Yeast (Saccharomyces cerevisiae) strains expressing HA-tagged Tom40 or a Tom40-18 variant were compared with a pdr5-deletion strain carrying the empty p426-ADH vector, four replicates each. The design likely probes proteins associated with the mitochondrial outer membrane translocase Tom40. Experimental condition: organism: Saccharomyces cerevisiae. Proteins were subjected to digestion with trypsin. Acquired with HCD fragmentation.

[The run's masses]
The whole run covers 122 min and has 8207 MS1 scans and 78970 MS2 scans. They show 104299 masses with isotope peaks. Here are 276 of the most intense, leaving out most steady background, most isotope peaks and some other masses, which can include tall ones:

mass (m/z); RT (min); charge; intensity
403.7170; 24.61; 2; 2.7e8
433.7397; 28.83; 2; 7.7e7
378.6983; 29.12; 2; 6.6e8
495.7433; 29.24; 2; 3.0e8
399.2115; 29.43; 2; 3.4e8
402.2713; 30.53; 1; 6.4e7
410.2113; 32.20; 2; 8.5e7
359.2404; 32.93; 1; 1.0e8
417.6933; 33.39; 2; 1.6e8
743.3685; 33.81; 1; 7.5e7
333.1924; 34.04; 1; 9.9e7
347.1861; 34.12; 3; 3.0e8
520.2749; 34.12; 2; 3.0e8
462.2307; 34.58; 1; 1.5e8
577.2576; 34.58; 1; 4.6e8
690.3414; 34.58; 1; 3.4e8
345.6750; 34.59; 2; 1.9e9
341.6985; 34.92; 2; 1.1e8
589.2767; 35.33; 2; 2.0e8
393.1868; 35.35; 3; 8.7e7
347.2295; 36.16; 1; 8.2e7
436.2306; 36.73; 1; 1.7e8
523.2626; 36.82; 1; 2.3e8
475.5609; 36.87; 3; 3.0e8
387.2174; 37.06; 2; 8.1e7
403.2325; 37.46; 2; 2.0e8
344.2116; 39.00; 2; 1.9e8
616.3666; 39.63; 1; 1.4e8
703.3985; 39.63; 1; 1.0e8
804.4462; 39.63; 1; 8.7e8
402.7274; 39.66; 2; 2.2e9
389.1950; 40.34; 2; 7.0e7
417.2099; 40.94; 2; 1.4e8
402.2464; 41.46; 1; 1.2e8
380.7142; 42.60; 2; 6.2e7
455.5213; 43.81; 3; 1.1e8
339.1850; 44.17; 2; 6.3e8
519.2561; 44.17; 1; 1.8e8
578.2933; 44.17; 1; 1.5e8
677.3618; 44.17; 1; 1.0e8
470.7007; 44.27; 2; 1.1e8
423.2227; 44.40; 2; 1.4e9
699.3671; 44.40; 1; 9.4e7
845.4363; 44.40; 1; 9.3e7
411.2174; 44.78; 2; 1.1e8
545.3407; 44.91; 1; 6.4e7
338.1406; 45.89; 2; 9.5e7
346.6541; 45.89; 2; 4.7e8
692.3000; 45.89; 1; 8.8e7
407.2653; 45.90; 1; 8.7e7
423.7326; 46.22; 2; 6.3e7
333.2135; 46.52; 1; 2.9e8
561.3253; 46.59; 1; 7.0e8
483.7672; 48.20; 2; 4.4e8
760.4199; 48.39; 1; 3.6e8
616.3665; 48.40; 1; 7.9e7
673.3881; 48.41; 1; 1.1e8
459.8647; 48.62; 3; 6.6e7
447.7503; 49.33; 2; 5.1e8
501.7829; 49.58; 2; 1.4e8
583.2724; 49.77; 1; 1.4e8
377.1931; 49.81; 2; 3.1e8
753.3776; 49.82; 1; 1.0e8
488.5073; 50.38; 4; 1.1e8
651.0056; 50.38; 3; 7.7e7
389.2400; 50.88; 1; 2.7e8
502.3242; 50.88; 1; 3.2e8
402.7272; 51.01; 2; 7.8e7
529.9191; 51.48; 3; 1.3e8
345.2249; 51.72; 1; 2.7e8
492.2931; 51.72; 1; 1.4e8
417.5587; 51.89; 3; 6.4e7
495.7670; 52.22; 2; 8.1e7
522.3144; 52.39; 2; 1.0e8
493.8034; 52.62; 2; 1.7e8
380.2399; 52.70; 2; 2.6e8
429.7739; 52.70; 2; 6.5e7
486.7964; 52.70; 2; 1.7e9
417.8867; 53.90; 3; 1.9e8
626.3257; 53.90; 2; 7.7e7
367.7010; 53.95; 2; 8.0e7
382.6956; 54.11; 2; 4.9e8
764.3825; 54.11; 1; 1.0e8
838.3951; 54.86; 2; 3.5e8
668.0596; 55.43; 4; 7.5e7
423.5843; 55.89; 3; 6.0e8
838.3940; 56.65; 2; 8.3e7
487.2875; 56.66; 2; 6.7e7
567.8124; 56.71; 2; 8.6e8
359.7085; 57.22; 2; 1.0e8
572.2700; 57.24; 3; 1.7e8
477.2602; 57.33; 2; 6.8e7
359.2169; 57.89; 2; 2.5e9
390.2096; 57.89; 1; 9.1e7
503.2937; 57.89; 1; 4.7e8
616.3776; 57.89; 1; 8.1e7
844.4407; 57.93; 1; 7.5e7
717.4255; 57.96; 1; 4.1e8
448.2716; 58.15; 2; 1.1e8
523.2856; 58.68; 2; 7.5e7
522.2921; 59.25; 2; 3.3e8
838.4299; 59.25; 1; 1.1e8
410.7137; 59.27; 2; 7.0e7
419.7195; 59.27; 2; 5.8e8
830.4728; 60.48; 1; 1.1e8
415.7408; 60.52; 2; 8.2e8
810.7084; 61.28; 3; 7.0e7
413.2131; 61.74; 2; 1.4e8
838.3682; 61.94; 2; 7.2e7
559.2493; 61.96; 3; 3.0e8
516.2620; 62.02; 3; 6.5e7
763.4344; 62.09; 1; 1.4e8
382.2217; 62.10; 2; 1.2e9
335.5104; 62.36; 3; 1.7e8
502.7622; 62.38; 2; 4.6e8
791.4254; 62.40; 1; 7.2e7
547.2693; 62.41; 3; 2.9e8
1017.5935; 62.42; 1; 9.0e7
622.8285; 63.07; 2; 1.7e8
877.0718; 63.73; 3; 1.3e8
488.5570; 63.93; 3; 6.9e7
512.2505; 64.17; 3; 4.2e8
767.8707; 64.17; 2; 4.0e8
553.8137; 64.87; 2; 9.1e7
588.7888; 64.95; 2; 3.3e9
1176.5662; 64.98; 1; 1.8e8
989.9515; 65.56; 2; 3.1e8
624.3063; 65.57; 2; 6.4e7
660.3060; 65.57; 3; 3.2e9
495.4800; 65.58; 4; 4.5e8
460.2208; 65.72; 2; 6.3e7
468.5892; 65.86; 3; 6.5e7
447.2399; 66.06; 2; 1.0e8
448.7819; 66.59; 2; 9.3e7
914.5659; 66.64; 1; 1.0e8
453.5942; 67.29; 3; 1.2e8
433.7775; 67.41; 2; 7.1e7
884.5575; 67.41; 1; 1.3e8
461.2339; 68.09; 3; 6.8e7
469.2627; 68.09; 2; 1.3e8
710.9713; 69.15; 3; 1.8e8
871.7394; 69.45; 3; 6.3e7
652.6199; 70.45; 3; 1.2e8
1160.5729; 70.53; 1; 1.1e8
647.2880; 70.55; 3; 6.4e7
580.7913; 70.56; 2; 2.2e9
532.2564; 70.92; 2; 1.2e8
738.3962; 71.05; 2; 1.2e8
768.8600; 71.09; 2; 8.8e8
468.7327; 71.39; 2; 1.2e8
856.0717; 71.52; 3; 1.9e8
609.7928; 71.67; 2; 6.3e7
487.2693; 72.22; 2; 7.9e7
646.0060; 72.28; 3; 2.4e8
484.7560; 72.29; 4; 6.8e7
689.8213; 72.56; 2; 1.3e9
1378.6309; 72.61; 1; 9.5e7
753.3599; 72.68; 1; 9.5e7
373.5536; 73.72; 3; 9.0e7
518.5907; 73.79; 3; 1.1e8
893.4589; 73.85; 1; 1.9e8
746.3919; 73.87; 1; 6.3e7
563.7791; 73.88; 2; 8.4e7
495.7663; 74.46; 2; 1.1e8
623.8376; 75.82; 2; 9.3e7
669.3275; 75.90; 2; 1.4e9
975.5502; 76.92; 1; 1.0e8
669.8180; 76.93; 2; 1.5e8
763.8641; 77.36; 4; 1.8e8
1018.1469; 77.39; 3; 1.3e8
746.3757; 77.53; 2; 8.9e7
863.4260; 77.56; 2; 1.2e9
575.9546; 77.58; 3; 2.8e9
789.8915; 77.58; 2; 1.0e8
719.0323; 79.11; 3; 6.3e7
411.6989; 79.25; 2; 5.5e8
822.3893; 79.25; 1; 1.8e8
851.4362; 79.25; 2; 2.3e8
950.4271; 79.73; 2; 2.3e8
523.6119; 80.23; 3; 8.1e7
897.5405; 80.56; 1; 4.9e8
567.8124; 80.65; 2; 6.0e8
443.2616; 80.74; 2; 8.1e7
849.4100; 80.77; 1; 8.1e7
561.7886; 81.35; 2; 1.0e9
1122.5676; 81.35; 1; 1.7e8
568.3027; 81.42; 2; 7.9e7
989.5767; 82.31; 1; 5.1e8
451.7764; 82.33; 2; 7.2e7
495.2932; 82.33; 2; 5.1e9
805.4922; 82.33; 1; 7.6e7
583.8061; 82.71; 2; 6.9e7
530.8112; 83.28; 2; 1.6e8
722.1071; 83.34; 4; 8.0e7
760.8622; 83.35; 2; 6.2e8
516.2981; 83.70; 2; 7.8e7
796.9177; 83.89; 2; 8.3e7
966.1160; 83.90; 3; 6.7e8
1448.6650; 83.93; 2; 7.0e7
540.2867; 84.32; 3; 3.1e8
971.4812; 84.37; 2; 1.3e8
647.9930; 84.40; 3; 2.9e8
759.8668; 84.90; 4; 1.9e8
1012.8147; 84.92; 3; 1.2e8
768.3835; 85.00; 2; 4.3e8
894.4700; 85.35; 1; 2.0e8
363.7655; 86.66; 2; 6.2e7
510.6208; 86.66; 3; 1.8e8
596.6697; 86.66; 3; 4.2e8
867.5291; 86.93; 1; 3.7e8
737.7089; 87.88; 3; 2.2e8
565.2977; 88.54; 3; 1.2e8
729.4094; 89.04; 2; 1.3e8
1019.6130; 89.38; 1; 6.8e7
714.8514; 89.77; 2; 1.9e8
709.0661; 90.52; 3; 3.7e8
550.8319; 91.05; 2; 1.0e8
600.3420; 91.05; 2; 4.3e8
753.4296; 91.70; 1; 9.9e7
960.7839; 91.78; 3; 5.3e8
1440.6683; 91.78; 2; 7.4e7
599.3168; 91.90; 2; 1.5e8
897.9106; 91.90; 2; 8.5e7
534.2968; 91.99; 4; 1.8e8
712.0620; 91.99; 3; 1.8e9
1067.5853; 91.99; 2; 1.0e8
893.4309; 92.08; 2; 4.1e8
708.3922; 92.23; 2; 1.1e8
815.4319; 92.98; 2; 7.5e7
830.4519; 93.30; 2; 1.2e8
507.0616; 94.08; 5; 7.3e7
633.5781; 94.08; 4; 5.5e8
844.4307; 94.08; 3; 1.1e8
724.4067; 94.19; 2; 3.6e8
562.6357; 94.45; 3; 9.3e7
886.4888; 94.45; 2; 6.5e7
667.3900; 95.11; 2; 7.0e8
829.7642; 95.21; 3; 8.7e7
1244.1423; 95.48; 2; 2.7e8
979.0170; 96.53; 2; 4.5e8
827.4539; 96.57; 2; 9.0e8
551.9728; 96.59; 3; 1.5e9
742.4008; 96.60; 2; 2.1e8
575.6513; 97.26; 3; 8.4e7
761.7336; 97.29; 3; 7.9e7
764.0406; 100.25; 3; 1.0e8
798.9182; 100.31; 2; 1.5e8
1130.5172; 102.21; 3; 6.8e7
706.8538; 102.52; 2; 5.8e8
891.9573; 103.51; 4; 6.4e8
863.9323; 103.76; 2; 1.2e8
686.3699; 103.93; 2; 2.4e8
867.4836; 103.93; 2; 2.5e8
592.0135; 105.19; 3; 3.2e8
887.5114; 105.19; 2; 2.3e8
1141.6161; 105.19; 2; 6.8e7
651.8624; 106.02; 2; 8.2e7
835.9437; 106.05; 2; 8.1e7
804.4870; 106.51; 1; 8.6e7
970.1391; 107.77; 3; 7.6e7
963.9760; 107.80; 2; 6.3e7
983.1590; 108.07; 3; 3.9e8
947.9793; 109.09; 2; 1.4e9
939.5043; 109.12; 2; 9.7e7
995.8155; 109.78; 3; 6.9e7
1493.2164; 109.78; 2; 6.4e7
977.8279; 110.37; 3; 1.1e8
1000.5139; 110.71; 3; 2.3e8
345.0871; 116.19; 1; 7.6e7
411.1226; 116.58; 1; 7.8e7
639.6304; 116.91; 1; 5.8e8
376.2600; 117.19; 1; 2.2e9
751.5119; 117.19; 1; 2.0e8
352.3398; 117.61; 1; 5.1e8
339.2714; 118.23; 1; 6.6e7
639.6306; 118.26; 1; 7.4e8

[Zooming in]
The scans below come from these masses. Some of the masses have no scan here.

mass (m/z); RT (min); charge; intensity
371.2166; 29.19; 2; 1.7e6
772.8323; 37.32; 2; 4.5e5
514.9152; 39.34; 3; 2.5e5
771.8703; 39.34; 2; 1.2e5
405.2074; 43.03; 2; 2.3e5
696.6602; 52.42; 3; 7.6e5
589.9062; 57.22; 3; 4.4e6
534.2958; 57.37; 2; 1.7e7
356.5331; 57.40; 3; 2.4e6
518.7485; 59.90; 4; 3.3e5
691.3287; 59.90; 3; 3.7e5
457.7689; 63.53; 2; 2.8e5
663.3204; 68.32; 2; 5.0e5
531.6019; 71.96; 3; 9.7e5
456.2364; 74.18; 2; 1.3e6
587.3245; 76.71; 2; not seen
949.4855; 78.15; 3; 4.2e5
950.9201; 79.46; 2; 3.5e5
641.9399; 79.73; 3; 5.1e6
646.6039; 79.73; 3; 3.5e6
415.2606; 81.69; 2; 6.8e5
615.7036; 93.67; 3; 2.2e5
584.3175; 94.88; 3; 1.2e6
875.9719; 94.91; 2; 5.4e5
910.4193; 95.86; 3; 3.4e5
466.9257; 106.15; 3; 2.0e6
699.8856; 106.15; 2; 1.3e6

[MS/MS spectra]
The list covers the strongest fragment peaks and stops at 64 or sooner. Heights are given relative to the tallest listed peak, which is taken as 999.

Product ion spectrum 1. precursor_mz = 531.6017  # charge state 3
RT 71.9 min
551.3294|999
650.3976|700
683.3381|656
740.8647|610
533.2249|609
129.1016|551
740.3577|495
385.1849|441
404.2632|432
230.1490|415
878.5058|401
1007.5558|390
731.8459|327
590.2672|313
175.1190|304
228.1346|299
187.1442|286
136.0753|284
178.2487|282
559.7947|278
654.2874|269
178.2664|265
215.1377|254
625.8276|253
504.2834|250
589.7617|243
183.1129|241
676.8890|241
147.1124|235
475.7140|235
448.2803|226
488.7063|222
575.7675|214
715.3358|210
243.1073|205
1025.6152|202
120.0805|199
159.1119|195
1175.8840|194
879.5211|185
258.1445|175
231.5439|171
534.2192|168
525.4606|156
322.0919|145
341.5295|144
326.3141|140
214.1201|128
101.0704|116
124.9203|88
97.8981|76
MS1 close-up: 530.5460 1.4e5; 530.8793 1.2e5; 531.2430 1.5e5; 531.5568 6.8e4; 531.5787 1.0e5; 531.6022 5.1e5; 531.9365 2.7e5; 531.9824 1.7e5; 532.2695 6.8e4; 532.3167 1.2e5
Hits:
1. LNDDQEDIVFTKR (near certain)
Marked peaks: y1+ (175.1190); y3+ (404.2632); y4+ (551.3294); y5+ (650.3976); y7+ (878.5058); y8+ (1007.5558); y8++ (504.2834); y10++ (625.8276); y11++ (683.3381); y12++ (740.3577); b2+ (228.1346); y9-NH3++ (559.7947); y12-NH3++ (731.8459); imm. Q (101.0704); imm. F (120.0805); y12++ iso1 (740.8647)

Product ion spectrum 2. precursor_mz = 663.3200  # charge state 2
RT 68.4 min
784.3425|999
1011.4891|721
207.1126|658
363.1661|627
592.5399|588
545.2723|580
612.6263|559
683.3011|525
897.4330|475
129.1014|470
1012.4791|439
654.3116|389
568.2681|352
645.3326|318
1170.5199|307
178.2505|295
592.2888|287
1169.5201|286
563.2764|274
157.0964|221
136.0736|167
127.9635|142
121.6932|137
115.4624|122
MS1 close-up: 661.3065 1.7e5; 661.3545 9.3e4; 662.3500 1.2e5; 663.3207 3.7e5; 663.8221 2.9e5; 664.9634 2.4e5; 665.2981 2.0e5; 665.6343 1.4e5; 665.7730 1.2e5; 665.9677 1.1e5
Hits:
1. GVSANLTDTYER (near certain)
Marked peaks: y4+ (568.2681); y5+ (683.3011); y6+ (784.3425); y7+ (897.4330); y8+ (1011.4891); y10+ (1169.5201); b2+ (157.0964); a2+ (129.1014); parent-H2O++ (654.3116); imm. Y (136.0736); y10+ iso1 (1170.5199)

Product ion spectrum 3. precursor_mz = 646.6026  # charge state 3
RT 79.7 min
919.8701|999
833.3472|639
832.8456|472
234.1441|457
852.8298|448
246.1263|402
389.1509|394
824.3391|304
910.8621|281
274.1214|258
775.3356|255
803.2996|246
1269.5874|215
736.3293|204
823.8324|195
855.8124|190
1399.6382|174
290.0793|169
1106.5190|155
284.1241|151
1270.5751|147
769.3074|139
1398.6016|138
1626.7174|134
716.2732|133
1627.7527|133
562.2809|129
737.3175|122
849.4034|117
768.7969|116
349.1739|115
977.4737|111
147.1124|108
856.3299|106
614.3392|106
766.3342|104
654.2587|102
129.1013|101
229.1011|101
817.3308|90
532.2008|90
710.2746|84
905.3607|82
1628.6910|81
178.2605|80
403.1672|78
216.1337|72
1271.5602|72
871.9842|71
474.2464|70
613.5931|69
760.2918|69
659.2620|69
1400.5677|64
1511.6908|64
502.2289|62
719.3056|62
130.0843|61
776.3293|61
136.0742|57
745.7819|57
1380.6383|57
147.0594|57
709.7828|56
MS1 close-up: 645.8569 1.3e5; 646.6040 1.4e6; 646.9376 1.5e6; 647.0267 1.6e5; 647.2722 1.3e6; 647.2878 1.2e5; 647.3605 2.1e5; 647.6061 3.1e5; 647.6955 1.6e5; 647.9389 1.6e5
Hits:
1. VC[+71.0371]DIEYEQLC[+71.0371]NVDSK + a calcium ion in place of two protons (+37.947 Da) (site open) (toss-up)
Marked peaks: y1+ (147.1124); y2+ (234.1441); y3+ (349.1739); y5+ (562.2809); y6+ (736.3293); y7+ (849.4034); y8+ (977.4737); y9+ (1106.5190); y10+ (1269.5874); y12++ (775.3356); y13++ (832.8456); y14++ (919.8701); b2+ (274.1214); b3+ (389.1509); b4+ (502.2289); y1-H2O+ (129.1013); y1-NH3+ (130.0843); y2-H2O+ (216.1337); y6-NH3+ (719.3056); y11-H2O++ (709.7828); y11-NH3++ (710.2746); y12-H2O++ (766.3342); y13-H2O++ (823.8324); y13-NH3++ (824.3391); y14-H2O++ (910.8621); a2+ (246.1263); internal C[+71.0371]D (290.0793); internal C[+71.0371]DI (403.1672); imm. Y (136.0742); y13++ iso1 (833.3472)

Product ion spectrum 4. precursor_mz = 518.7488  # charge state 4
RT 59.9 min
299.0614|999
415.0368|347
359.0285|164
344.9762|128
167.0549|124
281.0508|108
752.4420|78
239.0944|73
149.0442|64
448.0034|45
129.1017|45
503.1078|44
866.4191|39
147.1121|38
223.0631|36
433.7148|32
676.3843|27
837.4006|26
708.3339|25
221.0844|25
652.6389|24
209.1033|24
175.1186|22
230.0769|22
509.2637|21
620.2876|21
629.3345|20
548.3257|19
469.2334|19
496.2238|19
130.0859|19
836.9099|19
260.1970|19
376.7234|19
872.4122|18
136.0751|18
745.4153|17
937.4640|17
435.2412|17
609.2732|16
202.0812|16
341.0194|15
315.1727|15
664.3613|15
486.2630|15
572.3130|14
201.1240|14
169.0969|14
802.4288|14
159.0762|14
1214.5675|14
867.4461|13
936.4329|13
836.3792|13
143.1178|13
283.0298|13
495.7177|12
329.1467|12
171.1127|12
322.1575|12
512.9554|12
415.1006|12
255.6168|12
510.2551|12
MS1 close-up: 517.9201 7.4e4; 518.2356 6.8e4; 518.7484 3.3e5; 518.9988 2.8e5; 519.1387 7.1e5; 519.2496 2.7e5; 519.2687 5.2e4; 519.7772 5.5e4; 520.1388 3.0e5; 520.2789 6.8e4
Hits:
1. VNDADNTKEDSMGANHILK (very likely)
Marked peaks: y1+ (147.1121); y2+ (260.1970); y7+ (752.4420); y7++ (376.7234); y11+ (1214.5675); y15++ (836.9099); y16++ (872.4122); y17+++ (620.2876); b3+ (329.1467); y1-H2O+ (129.1017); y1-NH3+ (130.0859)

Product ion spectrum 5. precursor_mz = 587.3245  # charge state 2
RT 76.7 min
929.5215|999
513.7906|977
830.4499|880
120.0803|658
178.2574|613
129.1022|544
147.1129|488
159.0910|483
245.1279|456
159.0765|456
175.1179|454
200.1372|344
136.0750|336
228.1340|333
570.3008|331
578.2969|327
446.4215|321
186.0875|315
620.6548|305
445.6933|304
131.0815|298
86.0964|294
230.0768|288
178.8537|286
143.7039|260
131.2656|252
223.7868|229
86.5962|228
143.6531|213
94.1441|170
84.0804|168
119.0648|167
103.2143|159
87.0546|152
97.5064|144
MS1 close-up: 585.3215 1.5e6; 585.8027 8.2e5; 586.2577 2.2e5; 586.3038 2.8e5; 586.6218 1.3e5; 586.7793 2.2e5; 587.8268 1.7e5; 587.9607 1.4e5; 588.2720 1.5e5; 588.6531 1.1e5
Hits: no confident match

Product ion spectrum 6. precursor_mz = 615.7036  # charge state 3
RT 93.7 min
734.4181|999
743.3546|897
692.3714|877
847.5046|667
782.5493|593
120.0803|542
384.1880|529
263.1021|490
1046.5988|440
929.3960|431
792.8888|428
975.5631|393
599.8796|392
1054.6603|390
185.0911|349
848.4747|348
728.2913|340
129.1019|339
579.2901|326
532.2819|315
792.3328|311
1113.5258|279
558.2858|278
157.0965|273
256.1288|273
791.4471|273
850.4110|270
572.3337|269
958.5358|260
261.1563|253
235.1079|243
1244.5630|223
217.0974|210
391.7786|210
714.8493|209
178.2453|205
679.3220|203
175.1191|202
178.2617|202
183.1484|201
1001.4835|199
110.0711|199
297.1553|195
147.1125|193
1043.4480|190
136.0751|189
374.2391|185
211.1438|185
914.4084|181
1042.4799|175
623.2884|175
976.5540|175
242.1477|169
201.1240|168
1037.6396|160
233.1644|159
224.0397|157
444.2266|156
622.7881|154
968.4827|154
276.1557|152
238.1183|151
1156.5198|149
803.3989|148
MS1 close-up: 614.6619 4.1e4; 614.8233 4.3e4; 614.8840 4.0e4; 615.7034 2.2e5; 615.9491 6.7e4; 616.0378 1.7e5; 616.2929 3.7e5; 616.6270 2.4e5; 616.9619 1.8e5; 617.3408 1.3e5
Hits:
1. HNVIDLVGNTPLIALKK (very likely)
Marked peaks: y1+ (147.1125); y7+ (782.5493); y7++ (391.7786); y10+ (1054.6603); b5+ (579.2901); b6+ (692.3714); b7+ (791.4471); b8+ (848.4747); b10++ (532.2819); y1-H2O+ (129.1019); y10-NH3+ (1037.6396); imm. H (110.0711)

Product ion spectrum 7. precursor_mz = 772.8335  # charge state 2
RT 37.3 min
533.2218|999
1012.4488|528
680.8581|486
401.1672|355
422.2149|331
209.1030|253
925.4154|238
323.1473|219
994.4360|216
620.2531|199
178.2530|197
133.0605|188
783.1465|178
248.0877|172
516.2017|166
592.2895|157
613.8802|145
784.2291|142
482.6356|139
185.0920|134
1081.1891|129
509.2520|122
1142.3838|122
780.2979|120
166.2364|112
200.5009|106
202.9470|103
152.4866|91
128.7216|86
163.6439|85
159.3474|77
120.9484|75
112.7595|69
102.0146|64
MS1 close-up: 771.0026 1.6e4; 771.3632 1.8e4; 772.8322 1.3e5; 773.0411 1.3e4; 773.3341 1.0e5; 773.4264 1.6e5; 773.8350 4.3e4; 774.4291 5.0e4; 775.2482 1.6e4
Hits:
1. AHNVSTSNNSPSTDN (near certain)
Marked peaks: y1+ (133.0605); y2+ (248.0877); y5+ (533.2218); y6+ (620.2531); b2+ (209.1030); b3+ (323.1473); b4+ (422.2149); b5+ (509.2520); b9+ (925.4154); b10+ (1012.4488); y5-NH3+ (516.2017); b6-H2O+ (592.2895); b10-H2O+ (994.4360); internal SP (185.0920); internal PSTD (401.1672)

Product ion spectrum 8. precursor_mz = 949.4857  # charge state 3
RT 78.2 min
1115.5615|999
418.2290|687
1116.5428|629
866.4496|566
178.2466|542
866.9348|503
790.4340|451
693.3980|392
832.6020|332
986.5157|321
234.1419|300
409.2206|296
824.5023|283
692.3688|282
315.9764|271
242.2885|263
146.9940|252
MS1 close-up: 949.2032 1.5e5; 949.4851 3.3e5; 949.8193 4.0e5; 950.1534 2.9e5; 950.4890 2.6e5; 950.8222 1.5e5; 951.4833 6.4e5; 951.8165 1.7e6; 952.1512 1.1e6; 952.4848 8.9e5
Hits:
1. SLAHSTIIYEPPSSSVSGATAGTITPSSK (toss-up)
Marked peaks: y2+ (234.1419); y4+ (418.2290); y8+ (790.4340); y19++ (866.4496); b4+ (409.2206); b9+ (986.5157); b10+ (1115.5615); b7-H2O+ (692.3688)

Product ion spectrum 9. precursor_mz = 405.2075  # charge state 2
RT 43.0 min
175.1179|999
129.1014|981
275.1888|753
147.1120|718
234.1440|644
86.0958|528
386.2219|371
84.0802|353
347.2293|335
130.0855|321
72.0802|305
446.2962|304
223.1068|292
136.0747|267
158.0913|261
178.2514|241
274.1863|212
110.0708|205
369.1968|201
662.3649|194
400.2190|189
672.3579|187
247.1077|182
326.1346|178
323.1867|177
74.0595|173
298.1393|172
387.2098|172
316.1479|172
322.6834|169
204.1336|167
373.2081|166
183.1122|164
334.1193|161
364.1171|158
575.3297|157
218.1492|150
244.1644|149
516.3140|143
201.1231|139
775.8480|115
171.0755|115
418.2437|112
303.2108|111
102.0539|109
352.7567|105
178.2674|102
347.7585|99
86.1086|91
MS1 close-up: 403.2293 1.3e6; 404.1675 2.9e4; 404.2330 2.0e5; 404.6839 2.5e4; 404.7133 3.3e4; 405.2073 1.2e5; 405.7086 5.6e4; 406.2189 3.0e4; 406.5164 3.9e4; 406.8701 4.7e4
Hits:
1. M[+15.9949]SEVISK (near certain)
Marked peaks: y1+ (147.1120); y2+ (234.1440); y3+ (347.2293); y4+ (446.2962); y5+ (575.3297); y6+ (662.3649); b3+ (364.1171); y1-H2O+ (129.1014); y1-NH3+ (130.0855); y6-H2O++ (322.6834); b2-CH4SO+ (171.0755); parent-CH4SO++ (373.2081); internal SEV-H2O (298.1393); internal SEV (316.1479); imm. V (72.0802); imm. K-NH3 (84.0802); imm. L/I (86.0958); imm. E (102.0539)

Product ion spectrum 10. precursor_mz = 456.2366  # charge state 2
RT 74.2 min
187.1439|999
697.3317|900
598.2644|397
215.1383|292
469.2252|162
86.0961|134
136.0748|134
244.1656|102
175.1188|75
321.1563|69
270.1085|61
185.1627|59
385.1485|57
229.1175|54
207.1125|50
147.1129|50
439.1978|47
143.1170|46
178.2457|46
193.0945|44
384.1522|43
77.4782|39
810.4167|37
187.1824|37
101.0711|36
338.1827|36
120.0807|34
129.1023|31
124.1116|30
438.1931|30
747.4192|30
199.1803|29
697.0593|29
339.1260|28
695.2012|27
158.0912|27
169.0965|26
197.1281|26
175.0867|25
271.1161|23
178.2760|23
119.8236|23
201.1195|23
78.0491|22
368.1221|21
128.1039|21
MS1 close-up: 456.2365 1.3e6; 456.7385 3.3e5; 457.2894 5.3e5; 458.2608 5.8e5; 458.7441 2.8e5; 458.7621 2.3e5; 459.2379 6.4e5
Hits:
1. TLVEMYR (near certain)
Marked peaks: y1+ (175.1188); y2+ (338.1827); y3+ (469.2252); y4+ (598.2644); y5+ (697.3317); y6+ (810.4167); b2+ (215.1383); y1-NH3+ (158.0912); y2-NH3+ (321.1563); b2-H2O+ (197.1281); a2+ (187.1439); internal VE (229.1175); imm. L/I (86.0961); imm. Y (136.0748)

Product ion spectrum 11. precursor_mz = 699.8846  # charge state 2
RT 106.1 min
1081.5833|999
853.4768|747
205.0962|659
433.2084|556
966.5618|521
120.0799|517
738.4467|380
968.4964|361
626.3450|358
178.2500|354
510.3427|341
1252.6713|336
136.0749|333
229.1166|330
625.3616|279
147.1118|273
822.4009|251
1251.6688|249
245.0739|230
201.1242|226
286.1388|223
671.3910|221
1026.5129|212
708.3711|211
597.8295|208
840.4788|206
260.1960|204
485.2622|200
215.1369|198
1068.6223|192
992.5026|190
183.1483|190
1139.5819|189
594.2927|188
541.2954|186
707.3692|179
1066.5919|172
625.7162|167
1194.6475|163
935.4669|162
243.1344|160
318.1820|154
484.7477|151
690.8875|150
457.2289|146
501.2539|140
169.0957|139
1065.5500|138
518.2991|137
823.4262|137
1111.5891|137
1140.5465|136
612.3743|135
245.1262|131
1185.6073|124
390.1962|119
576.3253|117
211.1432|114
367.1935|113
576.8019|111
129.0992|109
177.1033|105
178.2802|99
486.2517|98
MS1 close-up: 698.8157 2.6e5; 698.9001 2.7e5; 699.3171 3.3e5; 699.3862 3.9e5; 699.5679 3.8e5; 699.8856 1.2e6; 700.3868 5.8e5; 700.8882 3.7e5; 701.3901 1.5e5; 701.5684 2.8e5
Hits:
1. FGLDLDLDHLLK (near certain)
Marked peaks: y1+ (147.1118); y2+ (260.1960); y4+ (510.3427); y5+ (625.3616); y6+ (738.4467); y7+ (853.4768); y8+ (966.5618); y9+ (1081.5833); y9++ (541.2954); y10++ (597.8295); y11++ (626.3450); b2+ (205.0962); b3+ (318.1820); b4+ (433.2084); b10+ (1139.5819); b11+ (1252.6713); a2+ (177.1033); parent-H2O++ (690.8875); internal LD-CO (201.1242); internal LD (229.1166); internal GLD (286.1388); internal LDLD (457.2289); imm. F (120.0799)

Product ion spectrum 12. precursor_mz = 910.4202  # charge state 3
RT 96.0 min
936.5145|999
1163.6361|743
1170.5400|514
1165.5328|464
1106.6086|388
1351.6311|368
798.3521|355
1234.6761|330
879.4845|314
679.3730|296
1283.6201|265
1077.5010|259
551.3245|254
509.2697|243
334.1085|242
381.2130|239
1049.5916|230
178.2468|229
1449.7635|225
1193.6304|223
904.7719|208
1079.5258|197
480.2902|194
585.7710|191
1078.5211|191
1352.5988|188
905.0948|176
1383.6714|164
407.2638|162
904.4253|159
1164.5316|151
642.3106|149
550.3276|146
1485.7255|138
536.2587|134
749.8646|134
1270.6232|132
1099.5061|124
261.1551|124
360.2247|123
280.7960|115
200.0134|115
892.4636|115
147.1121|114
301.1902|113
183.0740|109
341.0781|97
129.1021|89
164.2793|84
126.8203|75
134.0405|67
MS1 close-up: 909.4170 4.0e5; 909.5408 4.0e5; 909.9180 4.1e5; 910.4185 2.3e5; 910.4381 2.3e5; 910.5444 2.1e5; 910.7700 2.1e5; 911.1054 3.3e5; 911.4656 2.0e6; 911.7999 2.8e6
Hits: unidentified

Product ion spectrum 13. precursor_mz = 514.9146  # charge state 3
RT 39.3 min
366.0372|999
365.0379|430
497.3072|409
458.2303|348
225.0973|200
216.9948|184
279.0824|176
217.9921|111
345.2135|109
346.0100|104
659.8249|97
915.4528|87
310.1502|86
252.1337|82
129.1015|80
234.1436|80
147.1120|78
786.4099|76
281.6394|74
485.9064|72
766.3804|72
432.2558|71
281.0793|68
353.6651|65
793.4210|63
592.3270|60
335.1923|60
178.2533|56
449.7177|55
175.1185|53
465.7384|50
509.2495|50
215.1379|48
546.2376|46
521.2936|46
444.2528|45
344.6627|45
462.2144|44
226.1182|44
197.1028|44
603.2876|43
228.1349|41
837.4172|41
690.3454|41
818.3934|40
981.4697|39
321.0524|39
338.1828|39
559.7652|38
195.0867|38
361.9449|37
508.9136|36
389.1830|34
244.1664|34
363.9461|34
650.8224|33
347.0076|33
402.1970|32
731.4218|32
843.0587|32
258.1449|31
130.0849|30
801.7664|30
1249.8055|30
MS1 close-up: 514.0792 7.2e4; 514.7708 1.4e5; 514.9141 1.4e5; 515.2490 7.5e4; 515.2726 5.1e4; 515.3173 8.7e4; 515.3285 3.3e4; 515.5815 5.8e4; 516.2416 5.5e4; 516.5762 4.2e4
Hits:
1. SHISHGSAC[+71.0371]ASVTSK (very likely)
Marked peaks: y1+ (147.1120); y2+ (234.1436); y3+ (335.1923); y5+ (521.2936); y6+ (592.3270); y7+ (766.3804); y8+ (837.4172); y10+ (981.4697); y11++ (559.7652); y12++ (603.2876); y13++ (659.8249); y14+++ (485.9064); b2+ (225.0973); b3+ (338.1828); b5++ (281.6394); b6++ (310.1502); b7++ (353.6651); b8++ (389.1830); y1-H2O+ (129.1015); y1-NH3+ (130.0849); y13-H2O++ (650.8224); b7-H2O++ (344.6627); b11-H2O++ (546.2376); a2+ (197.1028); parent-H2O+++ (508.9136); internal ASV (258.1449); parent-H2O+++ iso1 (509.2495)

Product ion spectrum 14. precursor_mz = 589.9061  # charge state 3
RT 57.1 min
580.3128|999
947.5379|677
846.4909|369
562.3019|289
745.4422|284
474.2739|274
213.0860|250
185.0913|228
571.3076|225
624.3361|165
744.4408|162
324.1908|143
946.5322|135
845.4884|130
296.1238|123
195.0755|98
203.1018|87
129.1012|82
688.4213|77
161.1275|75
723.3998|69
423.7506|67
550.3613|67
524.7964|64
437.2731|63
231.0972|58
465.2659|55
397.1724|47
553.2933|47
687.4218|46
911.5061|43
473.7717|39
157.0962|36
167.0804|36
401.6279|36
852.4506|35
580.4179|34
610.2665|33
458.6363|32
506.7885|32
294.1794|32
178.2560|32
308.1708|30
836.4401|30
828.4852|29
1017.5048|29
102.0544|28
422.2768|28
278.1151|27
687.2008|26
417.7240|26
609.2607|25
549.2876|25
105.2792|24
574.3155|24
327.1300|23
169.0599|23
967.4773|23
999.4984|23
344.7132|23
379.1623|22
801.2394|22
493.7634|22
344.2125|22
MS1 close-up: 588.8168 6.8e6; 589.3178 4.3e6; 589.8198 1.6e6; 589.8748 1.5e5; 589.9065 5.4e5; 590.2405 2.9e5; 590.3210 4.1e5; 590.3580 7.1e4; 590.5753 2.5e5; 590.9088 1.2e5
Hits:
1. FKNEDNDEVSDKFK with an iron(III) ion in place of three protons (+52.911 Da); the site is not settled (toss-up)
Marked peaks: y2+ (294.1794); y3+ (422.2768); y5+ (624.3361); y6+ (723.3998); y7+ (852.4506); y8+ (967.4773); b5+ (687.2008); b6+ (801.2394); b7++ (458.6363); y1-H2O+ (129.1012); y7-H2O++ (417.7240); imm. E (102.0544)

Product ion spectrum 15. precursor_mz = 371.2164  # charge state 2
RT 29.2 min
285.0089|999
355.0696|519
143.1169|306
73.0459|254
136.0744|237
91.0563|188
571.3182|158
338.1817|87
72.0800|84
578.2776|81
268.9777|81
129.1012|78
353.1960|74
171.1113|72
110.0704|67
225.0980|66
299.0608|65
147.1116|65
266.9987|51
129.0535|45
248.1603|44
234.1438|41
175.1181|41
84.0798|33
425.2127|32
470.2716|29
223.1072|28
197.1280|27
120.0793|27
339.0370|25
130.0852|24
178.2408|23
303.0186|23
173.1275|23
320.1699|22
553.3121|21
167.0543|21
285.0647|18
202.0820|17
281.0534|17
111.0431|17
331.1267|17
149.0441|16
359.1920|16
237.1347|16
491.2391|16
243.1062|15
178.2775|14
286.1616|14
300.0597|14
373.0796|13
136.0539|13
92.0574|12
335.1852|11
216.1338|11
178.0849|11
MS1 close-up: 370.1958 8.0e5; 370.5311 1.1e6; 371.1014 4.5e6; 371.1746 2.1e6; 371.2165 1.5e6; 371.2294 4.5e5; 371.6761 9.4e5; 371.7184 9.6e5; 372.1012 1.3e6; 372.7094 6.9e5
Hits:
1. AVTVHSK (very likely)
Marked peaks: y1+ (147.1116); y2+ (234.1438); y4+ (470.2716); y5+ (571.3182); y5++ (286.1616); b2+ (171.1113); y1-H2O+ (129.1012); y1-NH3+ (130.0852); y2-H2O+ (216.1338); y3-H2O+ (353.1960); y5-H2O+ (553.3121); a2+ (143.1169); internal TVH-H2O (320.1699); internal TVH (338.1817); internal TVHS (425.2127); imm. V (72.0800); imm. K-NH3 (84.0798); imm. H (110.0704)

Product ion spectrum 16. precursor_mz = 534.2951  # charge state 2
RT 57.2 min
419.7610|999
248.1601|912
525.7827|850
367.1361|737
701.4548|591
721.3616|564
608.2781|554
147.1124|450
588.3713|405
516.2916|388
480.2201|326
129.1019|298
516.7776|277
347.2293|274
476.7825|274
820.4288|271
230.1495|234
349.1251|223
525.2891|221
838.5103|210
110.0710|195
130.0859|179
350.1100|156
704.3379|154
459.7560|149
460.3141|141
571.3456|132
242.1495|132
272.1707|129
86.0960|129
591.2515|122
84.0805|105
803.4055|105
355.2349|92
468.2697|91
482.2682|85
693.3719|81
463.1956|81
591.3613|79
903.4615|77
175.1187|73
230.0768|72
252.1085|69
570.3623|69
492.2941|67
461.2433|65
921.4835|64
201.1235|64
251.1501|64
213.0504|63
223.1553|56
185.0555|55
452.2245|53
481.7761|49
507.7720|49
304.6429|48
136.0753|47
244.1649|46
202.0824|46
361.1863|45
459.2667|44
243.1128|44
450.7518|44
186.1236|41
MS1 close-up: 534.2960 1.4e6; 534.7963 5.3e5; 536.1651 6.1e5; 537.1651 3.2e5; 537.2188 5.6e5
Hits:
1. DNHIQIVTK (near certain)
Marked peaks: y1+ (147.1124); y2+ (248.1601); y3+ (347.2293); y4+ (460.3141); y5+ (588.3713); y6+ (701.4548); y7+ (838.5103); y7++ (419.7610); y8++ (476.7825); b2+ (230.0768); b3+ (367.1361); b4+ (480.2201); b5+ (608.2781); b5++ (304.6429); b6+ (721.3616); b6++ (361.1863); b7+ (820.4288); b8+ (921.4835); b8++ (461.2433); y1-H2O+ (129.1019); y1-NH3+ (130.0859); y2-H2O+ (230.1495); y5-H2O+ (570.3623); y5-NH3+ (571.3456); y8-NH3++ (468.2697); b2-NH3+ (213.0504); b3-H2O+ (349.1251); b3-NH3+ (350.1100); b4-NH3+ (463.1956); b5-NH3+ (591.2515); b6-NH3+ (704.3379); b7-NH3+ (803.4055); b8-H2O+ (903.4615); a2+ (202.0824); a4+ (452.2245); a6+ (693.3719); parent-H2O++ (525.2891); parent-NH3++ (525.7827); internal VT (201.1235); internal HI-CO (223.1553); internal IQ (242.1495); internal HI (251.1501); internal NH (252.1085); internal IQI (355.2349); internal HIQI (492.2941); imm. K-NH3 (84.0805); imm. L/I (86.0960); imm. H (110.0710)

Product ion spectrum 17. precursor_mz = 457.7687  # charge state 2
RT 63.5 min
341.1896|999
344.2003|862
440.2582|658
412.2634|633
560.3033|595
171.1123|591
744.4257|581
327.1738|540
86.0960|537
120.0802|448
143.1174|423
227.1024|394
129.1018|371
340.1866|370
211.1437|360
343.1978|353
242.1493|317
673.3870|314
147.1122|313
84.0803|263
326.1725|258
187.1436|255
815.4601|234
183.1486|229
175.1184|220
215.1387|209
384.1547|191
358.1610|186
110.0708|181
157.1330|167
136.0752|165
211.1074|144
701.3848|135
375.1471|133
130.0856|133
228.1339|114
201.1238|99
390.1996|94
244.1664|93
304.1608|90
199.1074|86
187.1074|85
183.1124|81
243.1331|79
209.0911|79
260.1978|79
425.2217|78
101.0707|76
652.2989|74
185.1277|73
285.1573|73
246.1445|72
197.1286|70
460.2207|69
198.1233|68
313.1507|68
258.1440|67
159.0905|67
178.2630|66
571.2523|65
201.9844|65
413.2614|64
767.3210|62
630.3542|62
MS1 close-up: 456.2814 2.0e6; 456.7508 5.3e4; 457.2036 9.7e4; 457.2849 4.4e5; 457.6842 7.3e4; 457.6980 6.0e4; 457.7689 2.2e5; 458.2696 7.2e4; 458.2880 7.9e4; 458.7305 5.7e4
Hits:
1. VAAIGLNEK (near certain)
Marked peaks: y1+ (147.1122); y3+ (390.1996); y5+ (560.3033); y6+ (673.3870); y7+ (744.4257); y8+ (815.4601); b2+ (171.1123); b3+ (242.1493); y1-H2O+ (129.1018); y1-NH3+ (130.0856); y2-H2O+ (258.1440); a2+ (143.1174); internal GLN (285.1573); imm. K-NH3 (84.0803); imm. L/I (86.0960)

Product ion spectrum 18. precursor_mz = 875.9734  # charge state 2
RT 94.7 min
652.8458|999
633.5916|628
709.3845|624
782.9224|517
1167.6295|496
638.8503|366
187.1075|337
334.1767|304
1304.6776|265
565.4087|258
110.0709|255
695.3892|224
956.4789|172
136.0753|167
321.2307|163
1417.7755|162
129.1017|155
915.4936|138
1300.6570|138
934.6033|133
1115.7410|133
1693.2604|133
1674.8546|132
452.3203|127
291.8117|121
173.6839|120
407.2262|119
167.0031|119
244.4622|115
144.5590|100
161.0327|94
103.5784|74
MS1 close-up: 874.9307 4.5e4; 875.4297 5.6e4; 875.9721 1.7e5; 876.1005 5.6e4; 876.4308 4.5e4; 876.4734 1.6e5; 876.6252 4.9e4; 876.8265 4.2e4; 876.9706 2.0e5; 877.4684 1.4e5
Hits:
1. KPILISAAEEDHIFPA (very likely)
Marked peaks: y2+ (187.1075); y3+ (334.1767); b4+ (452.3203); b5+ (565.4087); b11+ (1167.6295); b12+ (1304.6776); b12++ (652.8458); b13+ (1417.7755); b13++ (709.3845); b14++ (782.9224); b3-H2O+ (321.2307); imm. H (110.0709)

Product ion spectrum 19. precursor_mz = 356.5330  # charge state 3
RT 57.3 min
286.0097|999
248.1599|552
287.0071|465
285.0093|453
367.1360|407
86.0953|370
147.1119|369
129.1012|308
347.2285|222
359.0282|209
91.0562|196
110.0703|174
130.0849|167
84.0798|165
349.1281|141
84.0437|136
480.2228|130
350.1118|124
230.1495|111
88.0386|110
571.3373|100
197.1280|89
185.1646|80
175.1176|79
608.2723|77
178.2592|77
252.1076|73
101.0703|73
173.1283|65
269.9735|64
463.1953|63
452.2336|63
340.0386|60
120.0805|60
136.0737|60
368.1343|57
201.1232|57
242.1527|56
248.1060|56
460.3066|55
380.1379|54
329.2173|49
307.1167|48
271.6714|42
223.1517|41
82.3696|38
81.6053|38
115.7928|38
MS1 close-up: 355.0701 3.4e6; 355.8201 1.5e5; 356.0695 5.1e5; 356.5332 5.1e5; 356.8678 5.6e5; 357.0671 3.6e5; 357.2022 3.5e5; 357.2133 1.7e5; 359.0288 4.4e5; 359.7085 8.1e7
Same neutral mass as scan 16, in a different charge state and at about the same time. The peaks in common include scan 16's b3+, b4+, b5+, y1+, y2+, y3+ and y4+.
Hits:
1. DNHIQIVTK (near certain)
Marked peaks: y1+ (147.1119); y2+ (248.1599); y3+ (347.2285); y4+ (460.3066); b3+ (367.1360); b4+ (480.2228); b5+ (608.2723); y1-H2O+ (129.1012); y1-NH3+ (130.0849); y2-H2O+ (230.1495); y3-H2O+ (329.2173); y5-NH3+ (571.3373); b3-H2O+ (349.1281); b3-NH3+ (350.1118); b4-NH3+ (463.1953); b8-H2O++ (452.2336); a1+ (88.0386); internal VT-CO (173.1283); internal VT (201.1232); internal NH (252.1076); imm. Q-NH3 (84.0437); imm. K-NH3 (84.0798); imm. L/I (86.0953); imm. Q (101.0703); imm. H (110.0703)

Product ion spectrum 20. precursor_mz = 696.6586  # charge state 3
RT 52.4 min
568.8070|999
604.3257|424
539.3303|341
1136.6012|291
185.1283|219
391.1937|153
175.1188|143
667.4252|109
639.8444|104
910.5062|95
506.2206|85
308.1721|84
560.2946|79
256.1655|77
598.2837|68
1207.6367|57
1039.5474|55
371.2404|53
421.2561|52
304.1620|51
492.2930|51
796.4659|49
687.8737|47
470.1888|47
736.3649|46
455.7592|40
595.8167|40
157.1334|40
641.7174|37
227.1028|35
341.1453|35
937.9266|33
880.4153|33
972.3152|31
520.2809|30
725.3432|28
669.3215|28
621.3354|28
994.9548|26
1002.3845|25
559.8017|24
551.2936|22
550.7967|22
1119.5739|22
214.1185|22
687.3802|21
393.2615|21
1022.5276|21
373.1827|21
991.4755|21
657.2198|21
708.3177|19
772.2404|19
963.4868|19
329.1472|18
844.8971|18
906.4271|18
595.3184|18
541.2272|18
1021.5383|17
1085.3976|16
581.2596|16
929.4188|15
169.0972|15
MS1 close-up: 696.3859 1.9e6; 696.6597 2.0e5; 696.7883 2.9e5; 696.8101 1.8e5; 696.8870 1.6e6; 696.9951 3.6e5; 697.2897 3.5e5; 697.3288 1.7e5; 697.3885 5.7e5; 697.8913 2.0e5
Relative to scan 4, the neutral mass is about 15.99 Da heavier. Recurring here: scan 4's b3+. Shifted by that mass, divided by the ion's charge: scan 4's y15++ to 844.8971, y16++ to 880.4153.
Hits:
1. VNDADNTKEDSM[+15.9949]GANHILK (toss-up)
Marked peaks: y15++ (844.8971); y16++ (880.4153); y17++ (937.9266); y18++ (994.9548); b2+ (214.1185); b3+ (329.1472); y17-NH3++ (929.4188)

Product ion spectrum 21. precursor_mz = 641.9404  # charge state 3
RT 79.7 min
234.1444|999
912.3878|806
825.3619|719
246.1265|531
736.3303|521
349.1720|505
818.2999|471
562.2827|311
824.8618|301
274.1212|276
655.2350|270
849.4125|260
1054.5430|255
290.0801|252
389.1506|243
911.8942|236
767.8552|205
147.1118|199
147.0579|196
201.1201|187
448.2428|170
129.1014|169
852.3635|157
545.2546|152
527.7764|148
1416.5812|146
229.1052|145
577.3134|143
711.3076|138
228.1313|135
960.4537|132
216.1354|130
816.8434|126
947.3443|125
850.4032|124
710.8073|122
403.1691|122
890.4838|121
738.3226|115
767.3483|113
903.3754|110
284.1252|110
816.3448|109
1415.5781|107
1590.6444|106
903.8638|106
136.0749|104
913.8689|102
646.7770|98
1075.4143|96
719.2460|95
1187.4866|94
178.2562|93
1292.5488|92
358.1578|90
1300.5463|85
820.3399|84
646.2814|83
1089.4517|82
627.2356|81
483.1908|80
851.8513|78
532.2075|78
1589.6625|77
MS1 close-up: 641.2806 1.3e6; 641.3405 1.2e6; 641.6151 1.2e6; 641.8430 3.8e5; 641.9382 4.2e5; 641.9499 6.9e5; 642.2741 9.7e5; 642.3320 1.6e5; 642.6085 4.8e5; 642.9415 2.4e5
Hits:
1. VC[+71.0371]DIEYEQLC[+71.0371]NVDSK and an aluminium ion in place of three protons (+23.958 Da), position not fixed by the fragments (toss-up)
Marked peaks: y1+ (147.1118); y2+ (234.1444); y3+ (349.1720); y4+ (448.2428); y5+ (562.2827); y6+ (736.3303); y7+ (849.4125); b2+ (274.1212); b5+ (655.2350); b6+ (818.2999); b7+ (947.3443); b8+ (1075.4143); y1-H2O+ (129.1014); y2-H2O+ (216.1354); y5-NH3+ (545.2546); y8-NH3+ (960.4537); y13-H2O++ (816.8434); y14-H2O++ (903.8638); a2+ (246.1265); a5+ (627.2356); imm. Y (136.0749)

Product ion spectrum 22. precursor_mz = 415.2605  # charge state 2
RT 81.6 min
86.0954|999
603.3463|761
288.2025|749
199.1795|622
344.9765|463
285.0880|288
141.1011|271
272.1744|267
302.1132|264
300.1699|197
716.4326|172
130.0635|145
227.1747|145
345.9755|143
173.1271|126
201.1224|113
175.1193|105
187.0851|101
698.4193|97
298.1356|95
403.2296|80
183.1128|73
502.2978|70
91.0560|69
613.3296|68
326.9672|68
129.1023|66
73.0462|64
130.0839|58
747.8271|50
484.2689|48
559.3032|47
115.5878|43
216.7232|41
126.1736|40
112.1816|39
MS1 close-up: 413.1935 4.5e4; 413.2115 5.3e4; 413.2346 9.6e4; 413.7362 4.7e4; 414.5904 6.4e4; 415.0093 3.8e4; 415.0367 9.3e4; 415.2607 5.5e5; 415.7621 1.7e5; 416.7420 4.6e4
Hits:
1. LLTVDLR (very likely)
Marked peaks: y1+ (175.1193); y2+ (288.2025); y3+ (403.2296); y4+ (502.2978); y5+ (603.3463); y6+ (716.4326); b2+ (227.1747); y6-H2O+ (698.4193); a2+ (199.1795); internal TV-CO (173.1271); internal TV-H2O (183.1128); internal TV (201.1224); imm. L/I (86.0954)

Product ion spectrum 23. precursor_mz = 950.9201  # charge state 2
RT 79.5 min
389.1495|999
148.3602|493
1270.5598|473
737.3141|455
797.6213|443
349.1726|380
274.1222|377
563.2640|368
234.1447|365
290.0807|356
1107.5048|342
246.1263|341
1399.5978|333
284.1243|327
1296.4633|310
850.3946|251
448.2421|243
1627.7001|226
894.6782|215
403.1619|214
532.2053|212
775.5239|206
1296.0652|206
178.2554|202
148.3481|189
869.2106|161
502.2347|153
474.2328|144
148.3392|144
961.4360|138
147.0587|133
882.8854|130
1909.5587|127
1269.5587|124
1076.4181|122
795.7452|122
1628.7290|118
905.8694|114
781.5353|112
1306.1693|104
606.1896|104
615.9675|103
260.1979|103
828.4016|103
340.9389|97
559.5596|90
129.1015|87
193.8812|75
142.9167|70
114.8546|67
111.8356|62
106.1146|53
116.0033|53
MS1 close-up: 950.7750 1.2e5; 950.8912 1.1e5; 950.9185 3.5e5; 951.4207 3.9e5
Hits:
1. VC[+71.0371]DIEYEQLC[+71.0371]N[+0.9840]VDSK (very likely)
Marked peaks: y2+ (234.1447); y3+ (349.1726); y4+ (448.2421); y5+ (563.2640); y6+ (737.3141); y7+ (850.3946); y9+ (1107.5048); y10+ (1270.5598); y11+ (1399.5978); y13+ (1627.7001); b2+ (274.1222); b3+ (389.1495); b4+ (502.2347); y1-H2O+ (129.1015); y8-NH3+ (961.4360); a2+ (246.1263); internal C[+71.0371]D (290.0807); internal C[+71.0371]DI (403.1619); internal C[+71.0371]DIE (532.2053)

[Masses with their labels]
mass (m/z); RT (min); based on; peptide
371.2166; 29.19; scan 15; AVTVHSK
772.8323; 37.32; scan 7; AHNVSTSNNSPSTDN
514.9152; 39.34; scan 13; SHISHGSAC[+71.0371]ASVTSK
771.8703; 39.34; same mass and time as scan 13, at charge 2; SHISHGSAC[+71.0371]ASVTSK
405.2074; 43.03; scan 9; M[+15.9949]SEVISK
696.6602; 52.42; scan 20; VNDADNTKEDSM[+15.9949]GANHILK (uncertain)
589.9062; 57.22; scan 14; FKNEDNDEVSDKFK + an iron(III) ion in place of three protons (+52.911 Da) (site open) (only a guess)
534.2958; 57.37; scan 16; DNHIQIVTK
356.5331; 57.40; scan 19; DNHIQIVTK
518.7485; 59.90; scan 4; VNDADNTKEDSMGANHILK
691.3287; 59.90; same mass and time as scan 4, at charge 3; VNDADNTKEDSMGANHILK
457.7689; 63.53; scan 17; VAAIGLNEK
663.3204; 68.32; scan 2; GVSANLTDTYER
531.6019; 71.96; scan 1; LNDDQEDIVFTKR
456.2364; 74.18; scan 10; TLVEMYR
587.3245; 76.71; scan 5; not assigned
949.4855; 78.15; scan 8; SLAHSTIIYEPPSSSVSGATAGTITPSSK (uncertain)
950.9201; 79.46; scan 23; VC[+71.0371]DIEYEQLC[+71.0371]N[+0.9840]VDSK
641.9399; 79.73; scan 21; VC[+71.0371]DIEYEQLC[+71.0371]NVDSK + an aluminium ion in place of three protons (+23.958 Da) (site open) (only a guess)
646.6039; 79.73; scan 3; VC[+71.0371]DIEYEQLC[+71.0371]NVDSK and a calcium ion in place of two protons (+37.947 Da), position not fixed by the fragments (only a guess)
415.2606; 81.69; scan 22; LLTVDLR
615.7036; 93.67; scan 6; HNVIDLVGNTPLIALKK
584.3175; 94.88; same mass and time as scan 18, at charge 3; KPILISAAEEDHIFPA
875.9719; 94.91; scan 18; KPILISAAEEDHIFPA
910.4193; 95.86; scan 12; not assigned
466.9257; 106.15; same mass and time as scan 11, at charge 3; FGLDLDLDHLLK
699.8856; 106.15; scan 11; FGLDLDLDHLLK